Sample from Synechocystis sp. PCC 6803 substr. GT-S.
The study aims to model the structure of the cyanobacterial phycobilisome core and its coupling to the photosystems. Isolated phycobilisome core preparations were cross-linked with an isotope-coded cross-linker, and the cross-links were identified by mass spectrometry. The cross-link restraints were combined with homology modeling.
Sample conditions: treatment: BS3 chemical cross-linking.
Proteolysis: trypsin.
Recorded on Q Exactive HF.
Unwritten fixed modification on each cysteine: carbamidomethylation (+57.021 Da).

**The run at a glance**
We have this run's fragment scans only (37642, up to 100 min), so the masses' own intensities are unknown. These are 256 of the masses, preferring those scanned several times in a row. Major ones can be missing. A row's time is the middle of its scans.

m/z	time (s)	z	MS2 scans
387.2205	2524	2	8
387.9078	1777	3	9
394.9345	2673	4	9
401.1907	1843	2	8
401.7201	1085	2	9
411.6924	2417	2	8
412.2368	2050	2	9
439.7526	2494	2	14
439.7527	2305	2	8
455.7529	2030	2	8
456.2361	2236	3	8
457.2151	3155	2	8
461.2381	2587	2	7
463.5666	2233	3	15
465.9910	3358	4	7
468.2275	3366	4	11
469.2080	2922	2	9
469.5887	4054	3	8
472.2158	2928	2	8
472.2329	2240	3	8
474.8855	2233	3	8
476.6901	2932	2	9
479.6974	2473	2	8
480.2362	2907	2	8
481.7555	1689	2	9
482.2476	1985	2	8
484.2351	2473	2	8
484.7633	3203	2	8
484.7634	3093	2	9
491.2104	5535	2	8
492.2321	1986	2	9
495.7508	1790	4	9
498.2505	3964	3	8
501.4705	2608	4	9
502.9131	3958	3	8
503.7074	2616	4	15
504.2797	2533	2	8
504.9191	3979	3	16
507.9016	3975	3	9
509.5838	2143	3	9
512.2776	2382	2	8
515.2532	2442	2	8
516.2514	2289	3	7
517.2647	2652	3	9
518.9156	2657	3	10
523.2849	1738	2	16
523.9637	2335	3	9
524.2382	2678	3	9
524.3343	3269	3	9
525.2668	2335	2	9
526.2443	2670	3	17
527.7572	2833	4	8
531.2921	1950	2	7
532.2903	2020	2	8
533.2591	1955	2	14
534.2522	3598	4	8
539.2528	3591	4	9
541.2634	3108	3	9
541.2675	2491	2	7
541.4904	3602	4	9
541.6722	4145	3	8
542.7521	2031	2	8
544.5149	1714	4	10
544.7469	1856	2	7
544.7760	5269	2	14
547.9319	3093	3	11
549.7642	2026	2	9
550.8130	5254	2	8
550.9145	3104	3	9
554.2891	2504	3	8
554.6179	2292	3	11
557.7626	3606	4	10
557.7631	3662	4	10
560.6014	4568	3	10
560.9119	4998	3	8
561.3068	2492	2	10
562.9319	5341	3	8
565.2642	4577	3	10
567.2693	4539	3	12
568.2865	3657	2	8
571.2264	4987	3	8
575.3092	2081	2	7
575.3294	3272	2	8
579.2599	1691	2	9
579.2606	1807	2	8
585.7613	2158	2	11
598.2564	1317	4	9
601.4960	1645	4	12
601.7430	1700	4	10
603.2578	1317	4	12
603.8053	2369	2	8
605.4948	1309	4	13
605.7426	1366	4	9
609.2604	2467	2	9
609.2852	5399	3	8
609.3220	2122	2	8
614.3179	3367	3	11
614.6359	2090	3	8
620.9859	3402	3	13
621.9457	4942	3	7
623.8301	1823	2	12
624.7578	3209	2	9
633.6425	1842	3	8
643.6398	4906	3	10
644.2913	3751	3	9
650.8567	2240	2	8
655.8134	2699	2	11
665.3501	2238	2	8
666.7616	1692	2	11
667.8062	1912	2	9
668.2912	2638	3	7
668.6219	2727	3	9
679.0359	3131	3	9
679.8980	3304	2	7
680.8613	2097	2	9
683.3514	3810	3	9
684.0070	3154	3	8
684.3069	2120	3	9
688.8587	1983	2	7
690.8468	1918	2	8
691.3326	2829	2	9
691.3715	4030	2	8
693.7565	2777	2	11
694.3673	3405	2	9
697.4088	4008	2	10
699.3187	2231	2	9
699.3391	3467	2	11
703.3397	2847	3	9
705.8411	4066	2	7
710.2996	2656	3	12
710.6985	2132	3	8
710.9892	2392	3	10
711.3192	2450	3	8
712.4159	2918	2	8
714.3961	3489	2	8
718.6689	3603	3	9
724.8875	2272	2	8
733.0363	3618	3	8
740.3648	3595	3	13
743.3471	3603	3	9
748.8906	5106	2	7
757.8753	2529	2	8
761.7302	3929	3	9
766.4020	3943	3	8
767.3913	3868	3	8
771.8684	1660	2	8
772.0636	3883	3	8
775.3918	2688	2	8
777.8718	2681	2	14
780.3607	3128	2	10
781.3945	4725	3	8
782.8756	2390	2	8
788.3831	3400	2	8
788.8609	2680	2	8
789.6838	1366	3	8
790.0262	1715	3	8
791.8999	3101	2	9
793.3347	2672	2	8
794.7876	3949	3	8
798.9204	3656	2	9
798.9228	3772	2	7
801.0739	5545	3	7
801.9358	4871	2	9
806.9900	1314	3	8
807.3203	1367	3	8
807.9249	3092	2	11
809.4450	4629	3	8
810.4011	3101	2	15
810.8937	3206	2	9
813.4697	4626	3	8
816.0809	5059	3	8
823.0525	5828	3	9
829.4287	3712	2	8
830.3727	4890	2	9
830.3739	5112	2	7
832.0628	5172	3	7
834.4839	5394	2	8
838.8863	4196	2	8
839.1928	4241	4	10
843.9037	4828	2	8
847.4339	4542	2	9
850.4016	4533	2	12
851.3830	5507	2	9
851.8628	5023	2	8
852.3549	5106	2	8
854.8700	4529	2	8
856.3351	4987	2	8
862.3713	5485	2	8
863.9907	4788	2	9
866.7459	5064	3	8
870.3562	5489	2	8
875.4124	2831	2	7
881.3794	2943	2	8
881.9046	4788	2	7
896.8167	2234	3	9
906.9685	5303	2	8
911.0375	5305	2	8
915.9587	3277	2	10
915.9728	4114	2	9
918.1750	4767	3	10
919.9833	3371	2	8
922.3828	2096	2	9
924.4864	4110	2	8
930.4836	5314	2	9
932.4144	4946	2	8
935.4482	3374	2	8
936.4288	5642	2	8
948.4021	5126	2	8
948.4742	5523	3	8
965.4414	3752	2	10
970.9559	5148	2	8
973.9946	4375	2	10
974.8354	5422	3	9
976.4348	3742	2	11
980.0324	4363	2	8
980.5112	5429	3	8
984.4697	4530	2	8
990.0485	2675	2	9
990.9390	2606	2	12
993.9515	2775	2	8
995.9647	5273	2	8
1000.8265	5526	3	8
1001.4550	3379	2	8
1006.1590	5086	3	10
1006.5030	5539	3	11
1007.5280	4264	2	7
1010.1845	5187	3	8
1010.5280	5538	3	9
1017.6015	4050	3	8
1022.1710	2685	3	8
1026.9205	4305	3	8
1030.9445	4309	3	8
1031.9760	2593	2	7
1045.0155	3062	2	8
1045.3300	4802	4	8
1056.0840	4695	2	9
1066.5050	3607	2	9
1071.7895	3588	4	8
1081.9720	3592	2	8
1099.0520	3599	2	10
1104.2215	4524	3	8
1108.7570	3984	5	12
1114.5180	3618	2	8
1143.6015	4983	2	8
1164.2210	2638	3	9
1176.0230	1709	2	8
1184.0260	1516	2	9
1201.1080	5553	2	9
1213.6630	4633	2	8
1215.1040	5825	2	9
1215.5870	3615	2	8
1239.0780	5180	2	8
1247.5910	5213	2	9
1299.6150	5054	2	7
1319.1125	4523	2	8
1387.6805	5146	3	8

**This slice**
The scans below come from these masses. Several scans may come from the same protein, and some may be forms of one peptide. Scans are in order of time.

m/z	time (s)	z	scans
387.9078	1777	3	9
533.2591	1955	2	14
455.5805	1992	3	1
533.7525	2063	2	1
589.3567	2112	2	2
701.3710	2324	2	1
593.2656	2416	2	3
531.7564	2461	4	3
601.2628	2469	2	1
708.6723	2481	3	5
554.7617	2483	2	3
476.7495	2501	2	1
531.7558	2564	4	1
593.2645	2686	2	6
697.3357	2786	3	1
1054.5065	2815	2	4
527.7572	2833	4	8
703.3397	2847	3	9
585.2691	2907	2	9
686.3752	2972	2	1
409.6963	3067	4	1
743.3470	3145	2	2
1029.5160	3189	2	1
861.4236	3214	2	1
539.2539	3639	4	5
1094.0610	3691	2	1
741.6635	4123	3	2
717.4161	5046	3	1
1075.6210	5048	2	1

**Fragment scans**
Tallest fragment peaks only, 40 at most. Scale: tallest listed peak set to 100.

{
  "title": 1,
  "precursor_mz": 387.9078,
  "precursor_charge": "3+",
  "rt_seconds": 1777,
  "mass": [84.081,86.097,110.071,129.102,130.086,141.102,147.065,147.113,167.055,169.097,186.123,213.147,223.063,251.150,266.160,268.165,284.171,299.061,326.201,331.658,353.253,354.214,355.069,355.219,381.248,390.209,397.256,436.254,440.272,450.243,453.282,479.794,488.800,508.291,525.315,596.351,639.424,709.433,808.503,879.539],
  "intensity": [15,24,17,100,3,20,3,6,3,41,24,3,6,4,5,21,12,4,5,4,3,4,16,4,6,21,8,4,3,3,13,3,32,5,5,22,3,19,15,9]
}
Matched peaks: 147.113 y1; 284.171 y2; 397.256 y3; 525.315 y4; 596.351 y5; 709.433 y6; 355.219 y6++; 808.503 y7; 879.539 y8; 440.272 y8++; 488.800 y9++; 326.201 y9+++; 186.123 b2; 354.214 b4; 453.282 b5; 129.102 y1-H2O; 130.086 y1-NH3; 266.160 y2-H2O; 508.291 y4-NH3; 169.097 b2-NH3; 436.254 b5-NH3; 251.150 LH internal; 268.165 PAV internal; 381.248 PAVL internal; 450.243 AQLH internal; 84.081 Imm-K-NH3; 86.097 Imm-L/I; 110.071 Imm-H
Best hit: GKPAVLAQLHK [high]

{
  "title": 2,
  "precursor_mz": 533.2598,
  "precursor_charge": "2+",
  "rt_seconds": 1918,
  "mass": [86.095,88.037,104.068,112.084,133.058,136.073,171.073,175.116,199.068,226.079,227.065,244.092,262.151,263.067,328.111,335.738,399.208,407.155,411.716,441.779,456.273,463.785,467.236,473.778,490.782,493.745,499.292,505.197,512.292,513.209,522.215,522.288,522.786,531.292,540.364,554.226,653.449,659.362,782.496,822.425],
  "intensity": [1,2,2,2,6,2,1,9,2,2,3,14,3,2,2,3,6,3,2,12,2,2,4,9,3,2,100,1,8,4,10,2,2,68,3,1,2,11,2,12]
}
Matched peaks: 262.151 y2; 399.208 y3; 512.292 y4; 659.362 y5; 822.425 y6; 411.716 y6++; 244.092 b2; 407.155 b3; 554.226 b4; 467.236 y7-NH3++; 226.079 b2-H2O; 227.065 b2-NH3; 86.095 Imm-L/I
Best hit: DQYFIHSR [high]

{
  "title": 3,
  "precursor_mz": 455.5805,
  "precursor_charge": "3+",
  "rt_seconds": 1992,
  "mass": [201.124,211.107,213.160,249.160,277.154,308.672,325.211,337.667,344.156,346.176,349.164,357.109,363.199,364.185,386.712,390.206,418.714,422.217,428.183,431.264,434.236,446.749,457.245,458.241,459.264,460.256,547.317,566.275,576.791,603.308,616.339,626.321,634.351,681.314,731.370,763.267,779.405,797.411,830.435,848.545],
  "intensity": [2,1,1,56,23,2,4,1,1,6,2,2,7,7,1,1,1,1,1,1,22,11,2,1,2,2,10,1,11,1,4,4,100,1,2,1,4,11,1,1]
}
Matched peaks: 616.339 y5; 308.672 y5++; 731.370 y6; 830.435 y7; 576.791 y11++; 626.321 y12++; 213.160 b2
Best hit: LVAGGHVDAEQLR [fairly high]
Likely co-fragmented peptide: LYSIASTR/2 at m/z 455.75, with 277.154 b2; 363.199 y3; 364.185 b3; 434.236 y4; 547.317 y5; 634.351 y6; 797.411 y7

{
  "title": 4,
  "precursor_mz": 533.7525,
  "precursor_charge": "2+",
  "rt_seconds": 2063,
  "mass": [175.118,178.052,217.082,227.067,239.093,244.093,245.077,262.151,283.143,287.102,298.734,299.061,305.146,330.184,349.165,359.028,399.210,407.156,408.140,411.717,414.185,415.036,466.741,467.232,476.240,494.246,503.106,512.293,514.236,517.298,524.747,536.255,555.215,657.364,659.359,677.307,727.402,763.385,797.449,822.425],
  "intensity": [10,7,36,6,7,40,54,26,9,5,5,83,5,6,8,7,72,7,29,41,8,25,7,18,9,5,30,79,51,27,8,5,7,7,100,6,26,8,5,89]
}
Against scan 2, this peptide measures about 0.99 Da heavier. Recurring here: that scan's y2, y3, y4, y5, y6 and y6++. Moved by the same mass: that scan's b2 to 245.077, b3 to 408.140, b4 to 555.215.
Matched peaks: 175.118 y1; 262.151 y2; 399.210 y3; 512.293 y4; 659.359 y5; 330.184 y5++; 822.425 y6; 411.717 y6++; 476.240 y7++; 245.077 b2; 408.140 b3; 555.215 b4; 467.232 y7-H2O++; 227.067 b2-H2O; 217.082 a2; 524.747 precursor-H2O++
Best hit: DQ[+0.9840]YFIHSR [high]

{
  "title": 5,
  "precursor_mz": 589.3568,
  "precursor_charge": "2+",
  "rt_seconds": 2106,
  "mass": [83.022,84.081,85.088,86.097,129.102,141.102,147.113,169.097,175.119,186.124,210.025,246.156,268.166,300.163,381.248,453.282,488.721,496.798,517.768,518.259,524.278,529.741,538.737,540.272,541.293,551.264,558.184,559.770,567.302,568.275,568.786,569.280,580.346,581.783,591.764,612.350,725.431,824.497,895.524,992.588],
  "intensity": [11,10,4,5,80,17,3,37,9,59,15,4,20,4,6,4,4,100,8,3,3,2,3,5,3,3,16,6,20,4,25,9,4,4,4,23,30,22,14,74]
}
Relative to scan 1, the neutral mass is about 16.00 Da heavier. Recurring here: scan 1's b2, b5 and y1. Shifted by that mass, divided by the ion's charge: scan 1's y2 to 300.163, y5 to 612.350, y6 to 725.431, y7 to 824.497, y9++ to 496.798.
Matched peaks: 147.113 y1; 300.163 y2; 612.350 y5; 725.431 y6; 824.497 y7; 992.588 y9; 496.798 y9++; 186.124 b2; 453.282 b5; 129.102 y1-H2O; 524.278 y4-NH3; 169.097 b2-NH3; 580.346 precursor-H2O++; 268.166 PAV internal; 381.248 PAVL internal; 84.081 Imm-K-NH3; 86.097 Imm-L/I
Best hit: GKPAVLAQLH[+15.9949]K [fairly high]

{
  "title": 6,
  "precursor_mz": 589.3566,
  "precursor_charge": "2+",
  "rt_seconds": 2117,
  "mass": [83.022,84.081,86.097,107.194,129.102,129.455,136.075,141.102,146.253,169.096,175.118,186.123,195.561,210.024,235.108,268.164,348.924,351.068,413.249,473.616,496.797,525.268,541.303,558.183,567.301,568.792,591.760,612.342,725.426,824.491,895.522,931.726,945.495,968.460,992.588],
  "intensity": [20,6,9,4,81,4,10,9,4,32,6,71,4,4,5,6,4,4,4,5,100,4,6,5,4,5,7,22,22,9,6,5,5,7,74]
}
Same precursor as scan 5 and at about the same time. Shared peaks include that scan's b2, y5, y6, y7, y9 and y9++.
Matched peaks: 413.249 y3; 541.303 y4; 612.342 y5; 725.426 y6; 824.491 y7; 895.522 y8; 992.588 y9; 496.797 y9++; 186.123 b2; 129.102 y1-H2O; 169.096 b2-NH3; 268.164 PAV internal; 84.081 Imm-K-NH3; 86.097 Imm-L/I
Best hit: GKPAVLAQLH[+15.9949]K [medium]

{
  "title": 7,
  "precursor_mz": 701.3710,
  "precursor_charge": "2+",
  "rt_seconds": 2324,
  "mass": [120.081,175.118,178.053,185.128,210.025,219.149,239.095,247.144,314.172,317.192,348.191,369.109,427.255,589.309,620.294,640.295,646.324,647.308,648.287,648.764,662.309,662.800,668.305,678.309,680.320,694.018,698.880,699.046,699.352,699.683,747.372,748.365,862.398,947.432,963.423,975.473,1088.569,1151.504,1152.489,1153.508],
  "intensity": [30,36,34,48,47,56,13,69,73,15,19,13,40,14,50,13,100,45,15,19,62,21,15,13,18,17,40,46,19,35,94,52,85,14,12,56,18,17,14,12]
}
Matched peaks: 175.118 y1; 620.294 y6; 748.365 y7; 862.398 y8; 975.473 y9; 1088.569 y10; 185.128 b2; 314.172 b3; 427.255 b4
Best hit: IAELINQGATTDR [high]

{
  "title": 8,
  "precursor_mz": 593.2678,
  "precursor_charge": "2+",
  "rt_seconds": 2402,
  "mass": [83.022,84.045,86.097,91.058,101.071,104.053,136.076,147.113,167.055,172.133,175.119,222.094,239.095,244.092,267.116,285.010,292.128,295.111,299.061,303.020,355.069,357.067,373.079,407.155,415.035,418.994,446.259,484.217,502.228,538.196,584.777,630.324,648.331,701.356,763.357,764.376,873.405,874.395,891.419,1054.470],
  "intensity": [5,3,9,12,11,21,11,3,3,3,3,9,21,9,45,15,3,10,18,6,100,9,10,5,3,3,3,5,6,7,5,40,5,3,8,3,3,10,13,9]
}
Matched peaks: 147.113 y1; 446.259 y4; 648.331 y5; 763.357 y6; 891.419 y7; 1054.470 y8; 295.111 b2; 538.196 b4; 630.324 y5-H2O; 873.405 y7-H2O; 874.395 y7-NH3; 267.116 a2; 244.092 QD internal; 292.128 YQ internal; 407.155 YQD internal; 502.228 W[+15.9949]GLE internal; 84.045 Imm-E-H2O; 86.097 Imm-L/I; 101.071 Imm-Q; 104.053 Imm-M; 136.076 Imm-Y
Best hit: MYQDW[+15.9949]GLEK [fairly high]

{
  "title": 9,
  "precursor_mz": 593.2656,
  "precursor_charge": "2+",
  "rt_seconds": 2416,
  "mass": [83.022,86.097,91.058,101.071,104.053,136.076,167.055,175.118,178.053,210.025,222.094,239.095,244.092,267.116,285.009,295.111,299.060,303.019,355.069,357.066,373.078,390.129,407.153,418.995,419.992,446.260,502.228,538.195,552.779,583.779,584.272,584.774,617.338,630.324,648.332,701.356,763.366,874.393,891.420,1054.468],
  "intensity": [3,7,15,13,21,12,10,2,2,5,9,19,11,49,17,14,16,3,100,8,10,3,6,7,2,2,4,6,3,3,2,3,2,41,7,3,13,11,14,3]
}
Same precursor as scan 8 and at about the same time. Shared peaks include scan 8's b2, b4, y4, y5, y6 and y7.
Matched peaks: 446.260 y4; 648.332 y5; 763.366 y6; 891.420 y7; 295.111 b2; 538.195 b4; 630.324 y5-H2O; 874.393 y7-NH3; 267.116 a2; 244.092 QD internal; 407.153 YQD internal; 502.228 W[+15.9949]GLE internal; 86.097 Imm-L/I; 101.071 Imm-Q; 104.053 Imm-M; 136.076 Imm-Y
Best hit: MYQDW[+15.9949]GLEK [fairly high]

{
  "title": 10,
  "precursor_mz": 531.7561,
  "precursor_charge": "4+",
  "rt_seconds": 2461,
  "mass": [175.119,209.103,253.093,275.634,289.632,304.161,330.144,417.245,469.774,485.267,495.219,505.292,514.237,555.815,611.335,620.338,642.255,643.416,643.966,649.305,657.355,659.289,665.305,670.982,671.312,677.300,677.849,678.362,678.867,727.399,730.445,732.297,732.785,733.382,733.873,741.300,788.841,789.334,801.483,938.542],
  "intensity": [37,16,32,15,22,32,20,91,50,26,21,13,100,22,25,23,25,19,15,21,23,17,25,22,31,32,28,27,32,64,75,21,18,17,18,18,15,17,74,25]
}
Matched peaks: 175.119 y1; 304.161 y2; 417.245 y3; 643.416 y5; 730.445 y6; 801.483 y7; 938.542 y8; 469.774 y8++; 505.292 y9++; 555.815 y10++; 620.338 y11++; 677.849 y12++; 670.982 y17+++; 495.219 b4; 642.255 b5; 741.300 b13++; 611.335 y11-H2O++; 732.297 b13-H2O++; 732.785 b13-NH3++; 788.841 b14-H2O++; 789.334 b14-NH3++; 209.103 AH internal; 253.093 DH internal; 671.312 y17+++ iso1
Best hit: IDHEM[+15.9949]QDETAHASLLIER [high]

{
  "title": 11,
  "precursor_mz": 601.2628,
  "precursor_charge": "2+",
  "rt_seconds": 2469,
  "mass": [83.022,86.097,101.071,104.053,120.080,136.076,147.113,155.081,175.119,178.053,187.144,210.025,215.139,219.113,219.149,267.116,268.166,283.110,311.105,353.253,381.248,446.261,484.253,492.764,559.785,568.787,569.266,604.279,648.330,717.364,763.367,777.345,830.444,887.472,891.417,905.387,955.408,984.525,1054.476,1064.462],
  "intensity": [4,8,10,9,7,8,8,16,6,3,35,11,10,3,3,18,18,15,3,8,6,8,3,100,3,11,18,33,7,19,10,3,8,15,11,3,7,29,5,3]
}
Compared with scan 8, this peptide measures about 15.99 Da heavier. The peaks in common include that scan's y1, y4, y5, y6, y7 and y8. Moved by the same mass: that scan's b2 to 311.105.
Matched peaks: 147.113 y1; 446.261 y4; 648.330 y5; 763.367 y6; 891.417 y7; 1054.476 y8; 311.105 b2; 283.110 a2; 569.266 precursor-CH4SO++; 86.097 Imm-L/I; 101.071 Imm-Q; 104.053 Imm-M; 136.076 Imm-Y
Best hit: M[+15.9949]YQDW[+15.9949]GLEK [medium]

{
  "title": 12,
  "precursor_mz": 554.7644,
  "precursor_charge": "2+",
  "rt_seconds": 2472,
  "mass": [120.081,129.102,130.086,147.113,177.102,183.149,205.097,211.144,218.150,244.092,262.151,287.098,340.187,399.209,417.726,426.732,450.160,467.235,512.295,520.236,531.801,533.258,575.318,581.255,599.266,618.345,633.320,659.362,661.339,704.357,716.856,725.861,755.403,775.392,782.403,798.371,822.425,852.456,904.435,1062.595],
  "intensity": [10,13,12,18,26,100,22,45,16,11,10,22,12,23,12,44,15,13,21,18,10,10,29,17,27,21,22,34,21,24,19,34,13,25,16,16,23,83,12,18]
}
Relative to scan 2, the neutral mass is about 43.01 Da heavier. Shared peaks include scan 2's y2, y3, y4, y5 and y6. Moved by the same mass: that scan's b2 to 287.098, b3 to 450.160.
Matched peaks: 262.151 y2; 399.209 y3; 512.295 y4; 659.362 y5; 822.425 y6; 287.098 b2; 450.160 b3; 467.235 y7-NH3++; 120.081 Imm-F
Best hit: [+43.0058]-DQYFIHSR [medium]

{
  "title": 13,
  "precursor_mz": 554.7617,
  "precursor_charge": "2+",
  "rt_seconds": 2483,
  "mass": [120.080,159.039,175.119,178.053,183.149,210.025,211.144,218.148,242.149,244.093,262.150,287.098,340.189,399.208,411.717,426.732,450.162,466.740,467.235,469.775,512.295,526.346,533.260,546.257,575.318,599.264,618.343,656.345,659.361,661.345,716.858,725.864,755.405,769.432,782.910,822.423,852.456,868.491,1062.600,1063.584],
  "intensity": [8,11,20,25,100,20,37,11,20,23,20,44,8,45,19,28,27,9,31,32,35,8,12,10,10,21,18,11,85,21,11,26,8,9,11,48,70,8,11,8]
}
Relative to scan 2, this peptide measures about 43.00 Da heavier. Recurring here: that scan's y2, y3, y4, y5, y6 and y6++. Shifted by that mass: scan 2's b2 to 287.098, b3 to 450.162.
Matched peaks: 175.119 y1; 262.150 y2; 399.208 y3; 512.295 y4; 659.361 y5; 822.423 y6; 411.717 y6++; 159.039 b1; 287.098 b2; 450.162 b3; 466.740 y7-H2O++; 467.235 y7-NH3++; 120.080 Imm-F
Best hit: [+43.0058]-DQYFIHSR [fairly high]

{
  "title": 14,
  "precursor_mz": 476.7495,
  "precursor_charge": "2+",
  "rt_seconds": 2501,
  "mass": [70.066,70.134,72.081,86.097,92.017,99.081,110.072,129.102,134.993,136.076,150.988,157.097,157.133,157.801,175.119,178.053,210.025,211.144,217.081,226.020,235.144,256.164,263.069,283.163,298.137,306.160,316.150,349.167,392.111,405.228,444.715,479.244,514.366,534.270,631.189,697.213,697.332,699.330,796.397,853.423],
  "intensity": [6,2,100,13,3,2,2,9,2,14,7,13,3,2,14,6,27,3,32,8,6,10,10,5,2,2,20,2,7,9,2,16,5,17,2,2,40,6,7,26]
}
Matched peaks: 175.119 y1; 306.160 y2; 405.228 y3; 534.270 y4; 697.332 y5; 349.167 y5++; 796.397 y6; 853.423 y7; 157.097 b2; 256.164 b3; 129.102 a2; 72.081 Imm-V; 136.076 Imm-Y
Best hit: VGVYEVMR [high]

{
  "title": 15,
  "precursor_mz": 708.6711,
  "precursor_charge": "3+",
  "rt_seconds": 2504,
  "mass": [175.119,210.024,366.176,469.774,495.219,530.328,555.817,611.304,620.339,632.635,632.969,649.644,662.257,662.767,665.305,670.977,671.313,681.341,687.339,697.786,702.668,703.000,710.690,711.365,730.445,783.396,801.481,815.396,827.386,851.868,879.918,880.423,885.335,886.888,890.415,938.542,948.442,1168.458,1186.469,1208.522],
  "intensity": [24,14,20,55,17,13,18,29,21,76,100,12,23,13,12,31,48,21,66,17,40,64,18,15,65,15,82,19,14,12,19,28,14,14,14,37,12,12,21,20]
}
The same neutral mass as scan 10, in a different charge state. The peaks in common include scan 10's y1, y6, y7, y8, y8++, y10++, y11++ and y17+++.
Matched peaks: 175.119 y1; 530.328 y4; 730.445 y6; 801.481 y7; 938.542 y8; 469.774 y8++; 555.817 y10++; 620.339 y11++; 815.396 y14++; 879.918 y15++; 948.442 y16++; 632.635 y16+++; 670.977 y17+++; 366.176 b3; 495.219 b4; 885.335 b7; 1186.469 b10; 662.257 b11++; 697.786 b12++; 783.396 y14-CH4SO++; 1168.458 b10-H2O; 687.339 precursor-CH4SO+++; 702.668 precursor-H2O+++; 703.000 precursor-NH3+++; 632.969 y16+++ iso1; 671.313 y17+++ iso1; 880.423 y15++ iso1
Best hit: IDHEM[+15.9949]QDETAHASLLIER [high]

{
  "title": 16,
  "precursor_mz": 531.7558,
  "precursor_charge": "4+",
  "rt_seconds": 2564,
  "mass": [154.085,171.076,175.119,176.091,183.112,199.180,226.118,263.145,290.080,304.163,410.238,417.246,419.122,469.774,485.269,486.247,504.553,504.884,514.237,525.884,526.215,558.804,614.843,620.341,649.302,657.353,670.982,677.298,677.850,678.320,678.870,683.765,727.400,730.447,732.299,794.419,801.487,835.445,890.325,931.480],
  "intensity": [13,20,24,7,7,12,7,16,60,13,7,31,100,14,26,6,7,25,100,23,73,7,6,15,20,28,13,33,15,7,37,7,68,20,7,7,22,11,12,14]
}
Same precursor as scan 10, but 2 min later. Shared peaks include scan 10's y2, y3, y6, y7, y8++, y11++, y12++ and y17+++.
Matched peaks: 175.119 y1; 304.163 y2; 417.246 y3; 730.447 y6; 801.487 y7; 469.774 y8++; 620.341 y11++; 677.850 y12++; 670.982 y17+++; 732.299 b13-H2O++
Best hit: IDHEM[+15.9949]QDETAHASLLIER [high]

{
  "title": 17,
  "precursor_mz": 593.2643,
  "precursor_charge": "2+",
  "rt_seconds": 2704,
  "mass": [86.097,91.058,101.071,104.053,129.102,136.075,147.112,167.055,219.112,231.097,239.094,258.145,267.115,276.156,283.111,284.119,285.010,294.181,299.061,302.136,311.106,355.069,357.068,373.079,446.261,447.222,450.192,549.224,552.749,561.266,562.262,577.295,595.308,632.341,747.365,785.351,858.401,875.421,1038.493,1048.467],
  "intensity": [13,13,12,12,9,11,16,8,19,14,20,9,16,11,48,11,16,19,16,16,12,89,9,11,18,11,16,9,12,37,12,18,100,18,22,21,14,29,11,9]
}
Matched peaks: 147.112 y1; 276.156 y2; 446.261 y4; 632.341 y5; 747.365 y6; 875.421 y7; 1038.493 y8; 311.106 b2; 129.102 y1-H2O; 258.145 y2-H2O; 858.401 y7-NH3; 283.111 a2; 561.266 precursor-CH4SO++; 86.097 Imm-L/I; 101.071 Imm-Q; 104.053 Imm-M; 136.075 Imm-Y
Best hit: M[+15.9949]YQDWGLEK [high]

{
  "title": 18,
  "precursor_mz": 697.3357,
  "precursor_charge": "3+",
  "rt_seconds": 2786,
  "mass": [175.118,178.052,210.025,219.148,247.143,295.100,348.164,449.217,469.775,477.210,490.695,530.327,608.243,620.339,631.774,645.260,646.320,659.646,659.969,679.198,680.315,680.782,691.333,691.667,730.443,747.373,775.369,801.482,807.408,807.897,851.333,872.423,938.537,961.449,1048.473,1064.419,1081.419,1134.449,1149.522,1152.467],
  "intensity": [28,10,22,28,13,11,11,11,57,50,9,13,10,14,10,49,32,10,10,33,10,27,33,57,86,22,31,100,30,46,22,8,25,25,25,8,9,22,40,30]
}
Relative to scan 15, this peptide measures about 34.01 Da lighter. The peaks in common include scan 15's y1, y4, y6, y7, y8, y8++ and y11++. Moved by the same mass, divided by the ion's charge: scan 15's b7 to 851.333, b10 to 1152.467, b11++ to 645.260, b12++ to 680.782, y17+++ to 659.646.
Matched peaks: 175.118 y1; 530.327 y4; 730.443 y6; 801.482 y7; 938.537 y8; 469.775 y8++; 620.339 y11++; 807.408 y14++; 659.646 y17+++; 348.164 b3; 477.210 b4; 608.243 b5; 851.333 b7; 490.695 b8++; 1081.419 b9; 1152.467 b10; 645.260 b11++; 680.782 b12++; 1134.449 b10-H2O; 449.217 a4; 691.333 precursor-H2O+++; 691.667 precursor-NH3+++
Best hit: ID[-18.0106]HEMQDETAHASLLIER [medium]; IDHE[-18.0106]MQDETAHASLLIER [very low]

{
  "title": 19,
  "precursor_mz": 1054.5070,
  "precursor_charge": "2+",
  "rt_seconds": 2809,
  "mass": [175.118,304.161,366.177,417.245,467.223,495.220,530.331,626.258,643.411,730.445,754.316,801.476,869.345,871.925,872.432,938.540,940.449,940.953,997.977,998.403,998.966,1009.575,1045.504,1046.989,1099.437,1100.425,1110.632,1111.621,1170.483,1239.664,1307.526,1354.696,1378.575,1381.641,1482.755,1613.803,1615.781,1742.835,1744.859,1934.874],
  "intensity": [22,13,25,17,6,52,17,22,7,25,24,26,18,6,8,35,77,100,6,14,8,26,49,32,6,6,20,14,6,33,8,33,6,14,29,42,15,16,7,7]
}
Compared with scan 15, the neutral mass is about 15.99 Da lighter. The peaks in common include that scan's b3, b4, y1, y4, y6, y7 and y8. Shifted by that mass, divided by the ion's charge: that scan's b7 to 869.345, b10 to 1170.483, y15++ to 871.925, y16++ to 940.449.
Matched peaks: 175.118 y1; 304.161 y2; 417.245 y3; 530.331 y4; 643.411 y5; 730.445 y6; 801.476 y7; 938.540 y8; 1009.575 y9; 1110.632 y10; 1239.664 y11; 1354.696 y12; 1482.755 y13; 1613.803 y14; 1742.835 y15; 871.925 y15++; 940.449 y16++; 997.977 y17++; 366.177 b3; 495.220 b4; 626.258 b5; 754.316 b6; 869.345 b7; 998.403 b8; 1099.437 b9; 1170.483 b10; 1307.526 b11; 1378.575 b12; 467.223 a4; 1045.504 precursor-H2O++; 872.432 y15++ iso1; 940.953 y16++ iso1
Best hit: IDHEMQDETAHASLLIER [high]

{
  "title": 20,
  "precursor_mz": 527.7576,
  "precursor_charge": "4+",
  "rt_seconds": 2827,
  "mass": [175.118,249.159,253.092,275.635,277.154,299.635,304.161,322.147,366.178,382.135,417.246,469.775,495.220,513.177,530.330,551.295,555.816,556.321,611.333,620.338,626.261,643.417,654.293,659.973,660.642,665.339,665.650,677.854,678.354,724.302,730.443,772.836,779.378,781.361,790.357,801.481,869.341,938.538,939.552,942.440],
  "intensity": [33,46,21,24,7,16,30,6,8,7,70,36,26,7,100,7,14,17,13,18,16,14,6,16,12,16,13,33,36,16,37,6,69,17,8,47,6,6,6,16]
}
The same neutral mass as scan 19, at another charge and at about the same time. The peaks in common include that scan's y1, y2, y3, y4, y5, y6, y7 and y8.
Matched peaks: 175.118 y1; 304.161 y2; 417.246 y3; 530.330 y4; 643.417 y5; 730.443 y6; 801.481 y7; 938.538 y8; 469.775 y8++; 555.816 y10++; 620.338 y11++; 677.854 y12++; 665.650 y17+++; 366.178 b3; 495.220 b4; 626.261 b5; 869.341 b7; 611.333 y11-H2O++; 724.302 b13-H2O++; 253.092 DH internal; 382.135 DHE internal; 513.177 DHEM internal; 556.321 y10++ iso1; 678.354 y12++ iso1
Best hit: IDHEMQDETAHASLLIER [high]

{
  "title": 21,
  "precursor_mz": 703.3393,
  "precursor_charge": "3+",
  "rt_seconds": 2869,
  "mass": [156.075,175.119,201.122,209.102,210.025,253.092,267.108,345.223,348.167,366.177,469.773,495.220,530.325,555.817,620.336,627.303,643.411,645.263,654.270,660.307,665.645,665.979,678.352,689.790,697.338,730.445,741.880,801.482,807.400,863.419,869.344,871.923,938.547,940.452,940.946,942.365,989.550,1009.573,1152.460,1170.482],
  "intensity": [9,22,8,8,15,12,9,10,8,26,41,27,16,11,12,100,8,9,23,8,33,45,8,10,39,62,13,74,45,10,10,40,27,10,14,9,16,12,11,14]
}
Same neutral mass as scan 19, in a different charge state. Recurring here: that scan's y4, y5, y6, y7, y8, y9, y15++ and y16++.
Matched peaks: 175.119 y1; 530.325 y4; 643.411 y5; 730.445 y6; 801.482 y7; 938.547 y8; 469.773 y8++; 1009.573 y9; 555.817 y10++; 620.336 y11++; 741.880 y13++; 807.400 y14++; 871.923 y15++; 940.452 y16++; 627.303 y16+++; 665.645 y17+++; 366.177 b3; 495.220 b4; 869.344 b7; 1170.482 b10; 654.270 b11++; 689.790 b12++; 863.419 y15-NH3++; 348.167 b3-H2O; 1152.460 b10-H2O; 645.263 b11-H2O++; 201.122 a2; 697.338 precursor-H2O+++; 209.102 AH internal; 253.092 DH internal; 267.108 HE internal; 665.979 y17+++ iso1; 940.946 y16++ iso1
Best hit: IDHEMQDETAHASLLIER [high]

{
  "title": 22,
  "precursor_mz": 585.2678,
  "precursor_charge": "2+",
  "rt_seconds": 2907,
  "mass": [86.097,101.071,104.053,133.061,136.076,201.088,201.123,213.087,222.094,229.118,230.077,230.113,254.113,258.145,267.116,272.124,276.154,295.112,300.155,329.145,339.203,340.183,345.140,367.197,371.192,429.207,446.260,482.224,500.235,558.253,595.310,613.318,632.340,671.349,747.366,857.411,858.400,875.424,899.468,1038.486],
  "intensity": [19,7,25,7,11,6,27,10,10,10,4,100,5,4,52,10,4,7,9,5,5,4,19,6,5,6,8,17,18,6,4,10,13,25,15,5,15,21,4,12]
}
Compared with scan 17, the neutral mass is about 15.99 Da lighter. Recurring here: scan 17's y2, y4, y5, y6, y7 and y8. Shifted by that mass: scan 17's b2 to 295.112.
Matched peaks: 276.154 y2; 446.260 y4; 632.340 y5; 747.366 y6; 875.424 y7; 1038.486 y8; 295.112 b2; 258.145 y2-H2O; 857.411 y7-H2O; 858.400 y7-NH3; 429.207 y7-H2O++; 267.116 a2; 300.155 GLE internal; 86.097 Imm-L/I; 101.071 Imm-Q; 104.053 Imm-M; 136.076 Imm-Y
Best hit: MYQDWGLEK [high]

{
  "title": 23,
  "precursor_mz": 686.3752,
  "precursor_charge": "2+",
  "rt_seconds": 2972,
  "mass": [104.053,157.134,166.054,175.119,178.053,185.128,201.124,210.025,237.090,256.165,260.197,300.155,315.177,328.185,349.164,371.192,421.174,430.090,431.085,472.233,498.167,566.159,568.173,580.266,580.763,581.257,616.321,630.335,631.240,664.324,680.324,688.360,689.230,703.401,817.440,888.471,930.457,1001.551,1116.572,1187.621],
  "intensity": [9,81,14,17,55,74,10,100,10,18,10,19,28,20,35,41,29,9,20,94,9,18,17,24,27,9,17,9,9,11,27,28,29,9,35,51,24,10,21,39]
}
Matched peaks: 260.197 y2; 703.401 y6; 817.440 y7; 888.471 y8; 1001.551 y9; 1116.572 y10; 1187.621 y11; 185.128 b2; 256.165 b3; 371.192 b4; 157.134 a2; 300.155 IAD internal
Best hit: AIADLANSQEVLK [high]

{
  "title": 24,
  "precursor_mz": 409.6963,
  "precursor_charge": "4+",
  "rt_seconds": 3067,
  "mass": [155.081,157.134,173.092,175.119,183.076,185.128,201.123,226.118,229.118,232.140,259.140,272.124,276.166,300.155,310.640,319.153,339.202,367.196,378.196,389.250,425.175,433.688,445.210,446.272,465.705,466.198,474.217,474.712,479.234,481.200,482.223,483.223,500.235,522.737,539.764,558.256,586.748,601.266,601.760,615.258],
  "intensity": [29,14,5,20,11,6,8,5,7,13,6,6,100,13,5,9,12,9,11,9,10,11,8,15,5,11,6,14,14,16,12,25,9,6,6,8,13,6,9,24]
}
Matched peaks: none made
Best hit: not identified

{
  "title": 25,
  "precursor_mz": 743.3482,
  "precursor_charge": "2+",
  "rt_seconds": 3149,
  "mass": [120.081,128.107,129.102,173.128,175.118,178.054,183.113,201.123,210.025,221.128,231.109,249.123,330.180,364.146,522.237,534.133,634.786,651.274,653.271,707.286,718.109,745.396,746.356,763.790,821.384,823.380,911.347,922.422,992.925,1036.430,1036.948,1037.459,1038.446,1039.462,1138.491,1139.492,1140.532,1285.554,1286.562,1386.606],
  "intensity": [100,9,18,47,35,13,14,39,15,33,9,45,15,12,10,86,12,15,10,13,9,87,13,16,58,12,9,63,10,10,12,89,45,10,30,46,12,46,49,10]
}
Matched peaks: 175.118 y1; 522.237 y4; 651.274 y5; 821.384 y7; 922.422 y8; 1037.459 y9; 1138.491 y10; 1285.554 y11; 1386.606 y12; 201.123 b2; 746.356 y6-H2O; 634.786 y11-NH3++; 183.113 b2-H2O; 330.180 b3-H2O; 173.128 a2; 221.128 TF-CO internal; 249.123 TF internal; 364.146 FTD internal; 120.081 Imm-F; 1286.562 y11 iso1
Best hit: VTFTDTGLESEMR [high]

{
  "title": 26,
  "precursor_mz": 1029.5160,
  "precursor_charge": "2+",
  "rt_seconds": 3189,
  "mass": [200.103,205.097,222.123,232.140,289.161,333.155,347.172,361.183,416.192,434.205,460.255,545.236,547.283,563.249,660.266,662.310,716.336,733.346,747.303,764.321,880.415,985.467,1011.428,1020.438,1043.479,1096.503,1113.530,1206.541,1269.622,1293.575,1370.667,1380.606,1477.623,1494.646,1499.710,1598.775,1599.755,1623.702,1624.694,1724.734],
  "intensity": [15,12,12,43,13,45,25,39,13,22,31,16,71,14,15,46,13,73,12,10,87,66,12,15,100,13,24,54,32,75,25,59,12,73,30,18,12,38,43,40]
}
Matched peaks: 289.161 y2; 985.467 y8; 1113.530 y9; 1269.622 y11; 1370.667 y12; 1499.710 y13; 1598.775 y14; 200.103 b2; 347.172 b3; 460.255 b4; 1096.503 y9-NH3
Best hit: AQFLVETGVQPQQDLDNR [high]
Likely co-fragmented peptide: FGQTENSSYYFADSVEGR/2 at m/z 1028.95, with 205.097 b2; 232.140 y2; 333.155 b3; 361.183 y3; 434.205 b4; 547.283 y5; 563.249 b5; 662.310 y6; 733.346 y7; 764.321 b7; 880.415 y8; 1043.479 y9; 1206.541 y10; 1293.575 y11; 1380.606 y12; 1494.646 y13; 1623.702 y14; 1724.734 y15

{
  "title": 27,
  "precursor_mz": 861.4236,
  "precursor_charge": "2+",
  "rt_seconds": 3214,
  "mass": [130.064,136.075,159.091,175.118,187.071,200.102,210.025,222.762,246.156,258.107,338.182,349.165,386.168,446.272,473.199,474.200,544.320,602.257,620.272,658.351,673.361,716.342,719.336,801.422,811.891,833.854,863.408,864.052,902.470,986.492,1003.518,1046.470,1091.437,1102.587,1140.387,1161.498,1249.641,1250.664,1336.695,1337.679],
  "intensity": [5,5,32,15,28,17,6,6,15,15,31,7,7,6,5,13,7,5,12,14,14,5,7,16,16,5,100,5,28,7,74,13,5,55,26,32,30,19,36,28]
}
Matched peaks: 175.118 y1; 246.156 y2; 544.320 y5; 673.361 y6; 801.422 y7; 902.470 y8; 1003.518 y9; 1102.587 y10; 1336.695 y12; 187.071 b2; 258.107 b3; 386.168 b4; 473.199 b5; 620.272 b6; 719.336 b7; 986.492 y9-NH3; 602.257 b6-H2O; 1161.498 b11-NH3; 200.102 AQ internal
Best hit: DAAQSFVTTQEANLAR [high]

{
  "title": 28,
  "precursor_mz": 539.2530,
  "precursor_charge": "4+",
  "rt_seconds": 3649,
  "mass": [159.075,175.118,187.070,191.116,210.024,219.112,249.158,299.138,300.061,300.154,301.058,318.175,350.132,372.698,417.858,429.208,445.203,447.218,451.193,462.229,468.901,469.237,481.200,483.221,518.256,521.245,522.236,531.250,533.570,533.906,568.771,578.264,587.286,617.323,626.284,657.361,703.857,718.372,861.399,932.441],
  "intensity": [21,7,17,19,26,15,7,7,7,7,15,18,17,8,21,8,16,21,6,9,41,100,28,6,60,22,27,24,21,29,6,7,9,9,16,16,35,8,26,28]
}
Matched peaks: none made
Best hit: unknown

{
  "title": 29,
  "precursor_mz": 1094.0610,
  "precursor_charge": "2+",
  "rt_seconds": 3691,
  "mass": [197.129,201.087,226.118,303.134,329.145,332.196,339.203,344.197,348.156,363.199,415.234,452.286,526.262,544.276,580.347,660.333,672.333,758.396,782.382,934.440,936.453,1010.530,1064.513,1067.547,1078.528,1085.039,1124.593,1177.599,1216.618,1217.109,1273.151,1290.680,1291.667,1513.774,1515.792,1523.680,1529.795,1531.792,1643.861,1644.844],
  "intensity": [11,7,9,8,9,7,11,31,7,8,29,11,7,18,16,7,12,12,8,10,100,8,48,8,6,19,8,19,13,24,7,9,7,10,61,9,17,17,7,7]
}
Matched peaks: none made
Best hit: unknown

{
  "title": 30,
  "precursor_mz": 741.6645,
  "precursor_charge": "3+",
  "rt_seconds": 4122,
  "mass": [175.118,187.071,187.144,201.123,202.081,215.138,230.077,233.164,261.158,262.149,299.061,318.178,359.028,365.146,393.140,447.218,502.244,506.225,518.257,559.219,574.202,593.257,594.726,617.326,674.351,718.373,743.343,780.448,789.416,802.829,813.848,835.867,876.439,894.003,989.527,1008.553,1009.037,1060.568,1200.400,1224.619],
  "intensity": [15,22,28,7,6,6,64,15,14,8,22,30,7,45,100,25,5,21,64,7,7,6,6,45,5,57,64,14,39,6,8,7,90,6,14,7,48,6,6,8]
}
Matched peaks: none made
Best hit: unidentified

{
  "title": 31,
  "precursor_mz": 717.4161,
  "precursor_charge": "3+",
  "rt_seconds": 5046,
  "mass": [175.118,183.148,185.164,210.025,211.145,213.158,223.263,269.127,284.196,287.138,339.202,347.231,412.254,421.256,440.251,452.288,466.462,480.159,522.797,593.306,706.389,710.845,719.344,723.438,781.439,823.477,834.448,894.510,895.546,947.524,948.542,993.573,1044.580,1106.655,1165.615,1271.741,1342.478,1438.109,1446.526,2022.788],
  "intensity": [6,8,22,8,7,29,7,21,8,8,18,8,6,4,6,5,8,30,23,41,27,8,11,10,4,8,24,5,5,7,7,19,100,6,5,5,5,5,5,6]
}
Matched peaks: 175.118 y1; 421.256 y3; 593.306 y5; 706.389 y6; 834.448 y7; 947.524 y8; 1044.580 y9; 522.797 y9++; 213.158 b2; 284.196 b3; 723.438 b8; 993.573 b11; 1106.655 b12; 185.164 a2; 183.148 LP-CO internal; 211.145 LP internal; 339.202 PLQ internal; 412.254 LQIG internal; 440.251 PVSGV internal; 452.288 LPLQ internal
Best hit: VLAPVSGVVGNLPLQIGDFVR [high]

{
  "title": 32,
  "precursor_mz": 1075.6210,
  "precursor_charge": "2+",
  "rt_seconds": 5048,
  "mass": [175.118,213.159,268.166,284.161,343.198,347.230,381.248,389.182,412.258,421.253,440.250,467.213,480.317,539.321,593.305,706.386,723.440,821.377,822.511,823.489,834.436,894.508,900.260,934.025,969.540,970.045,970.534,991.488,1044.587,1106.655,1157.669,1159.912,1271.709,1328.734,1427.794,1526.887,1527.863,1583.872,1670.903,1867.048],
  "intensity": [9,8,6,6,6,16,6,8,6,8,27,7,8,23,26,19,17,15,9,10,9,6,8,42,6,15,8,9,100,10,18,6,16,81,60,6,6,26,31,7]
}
The same neutral mass as scan 31, in a different charge state and at about the same time. Recurring here: scan 31's b8, b12, y1, y3, y5, y6, y7 and y9.
Matched peaks: 175.118 y1; 421.253 y3; 593.305 y5; 706.386 y6; 834.436 y7; 1044.587 y9; 1157.669 y10; 1271.709 y11; 1328.734 y12; 1427.794 y13; 1526.887 y14; 1583.872 y15; 1670.903 y16; 1867.048 y18; 934.025 y18++; 969.540 y19++; 213.159 b2; 381.248 b4; 480.317 b5; 723.440 b8; 822.511 b9; 1106.655 b12; 268.166 APV internal; 284.161 PVS internal; 343.198 VSGV internal; 440.250 PVSGV internal; 539.321 PVSGVV internal
Best hit: VLAPVSGVVGNLPLQIGDFVR [high]

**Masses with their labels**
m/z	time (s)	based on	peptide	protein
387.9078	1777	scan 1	GKPAVLAQLHK	bfrA
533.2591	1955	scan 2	DQYFIHSR	bfrA
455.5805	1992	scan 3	LVAGGHVDAEQLR	gspE
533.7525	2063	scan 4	DQ[+0.9840]YFIHSR	bfrA
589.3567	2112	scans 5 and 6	GKPAVLAQLH[+15.9949]K	bfrA
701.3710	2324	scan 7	IAELINQGATTDR	gspE
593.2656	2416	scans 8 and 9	MYQDW[+15.9949]GLEK	bfrA
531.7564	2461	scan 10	IDHEM[+15.9949]QDETAHASLLIER	bfrA
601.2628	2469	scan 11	M[+15.9949]YQDW[+15.9949]GLEK (uncertain)	bfrA, if the peptide is right
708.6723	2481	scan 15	IDHEM[+15.9949]QDETAHASLLIER	bfrA
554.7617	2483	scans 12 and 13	[+43.0058]-DQYFIHSR	bfrA
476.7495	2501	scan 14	VGVYEVMR	gspE
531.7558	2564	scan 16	IDHEM[+15.9949]QDETAHASLLIER	bfrA
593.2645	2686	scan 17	M[+15.9949]YQDWGLEK	bfrA
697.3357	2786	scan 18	ID[-18.0106]HEMQDETAHASLLIER (site uncertain)	bfrA
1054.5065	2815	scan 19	IDHEMQDETAHASLLIER	bfrA
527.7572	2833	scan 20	IDHEMQDETAHASLLIER	bfrA
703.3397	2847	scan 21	IDHEMQDETAHASLLIER	bfrA
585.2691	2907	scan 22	MYQDWGLEK	bfrA
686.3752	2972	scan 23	AIADLANSQEVLK	Sll0180 protein (Q55776)
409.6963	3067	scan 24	unlabelled	-
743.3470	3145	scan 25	VTFTDTGLESEMR	gspE
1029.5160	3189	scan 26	AQFLVETGVQPQQDLDNR	Sll0180 protein (Q55776)
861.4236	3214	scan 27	DAAQSFVTTQEANLAR	Sll0180 protein (Q55776)
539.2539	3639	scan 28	unlabelled	-
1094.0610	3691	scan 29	unlabelled	-
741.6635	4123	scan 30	unlabelled	-
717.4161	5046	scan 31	VLAPVSGVVGNLPLQIGDFVR	Sll0180 protein (Q55776)
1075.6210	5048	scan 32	VLAPVSGVVGNLPLQIGDFVR	Sll0180 protein (Q55776)

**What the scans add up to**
- Scans 1, 2, 4, 5, 8, 9, 10, 13, 15, 16, 17, 18, 19, 20, 21 and 22: 4 peptides of Bacterial ferritin (bfrA, P24602). These scans cover residues 3-13, 23-39 and 44-61 of its 156 residues. Scans 6, 11 and 12 may belong here too.
- Scans 3, 7, 14 and 25: 4 peptides of General secretion pathway protein E (gspE, Q55155). These scans cover residues 26-38, 570-577, 582-594 and 628-640 of its 672 residues.
- Scans 23, 26, 27, 31 and 32: 4 peptides of Sll0180 protein (sll0180, Q55776). These scans cover residues 133-161, 184-201 and 287-307 of its 501 residues.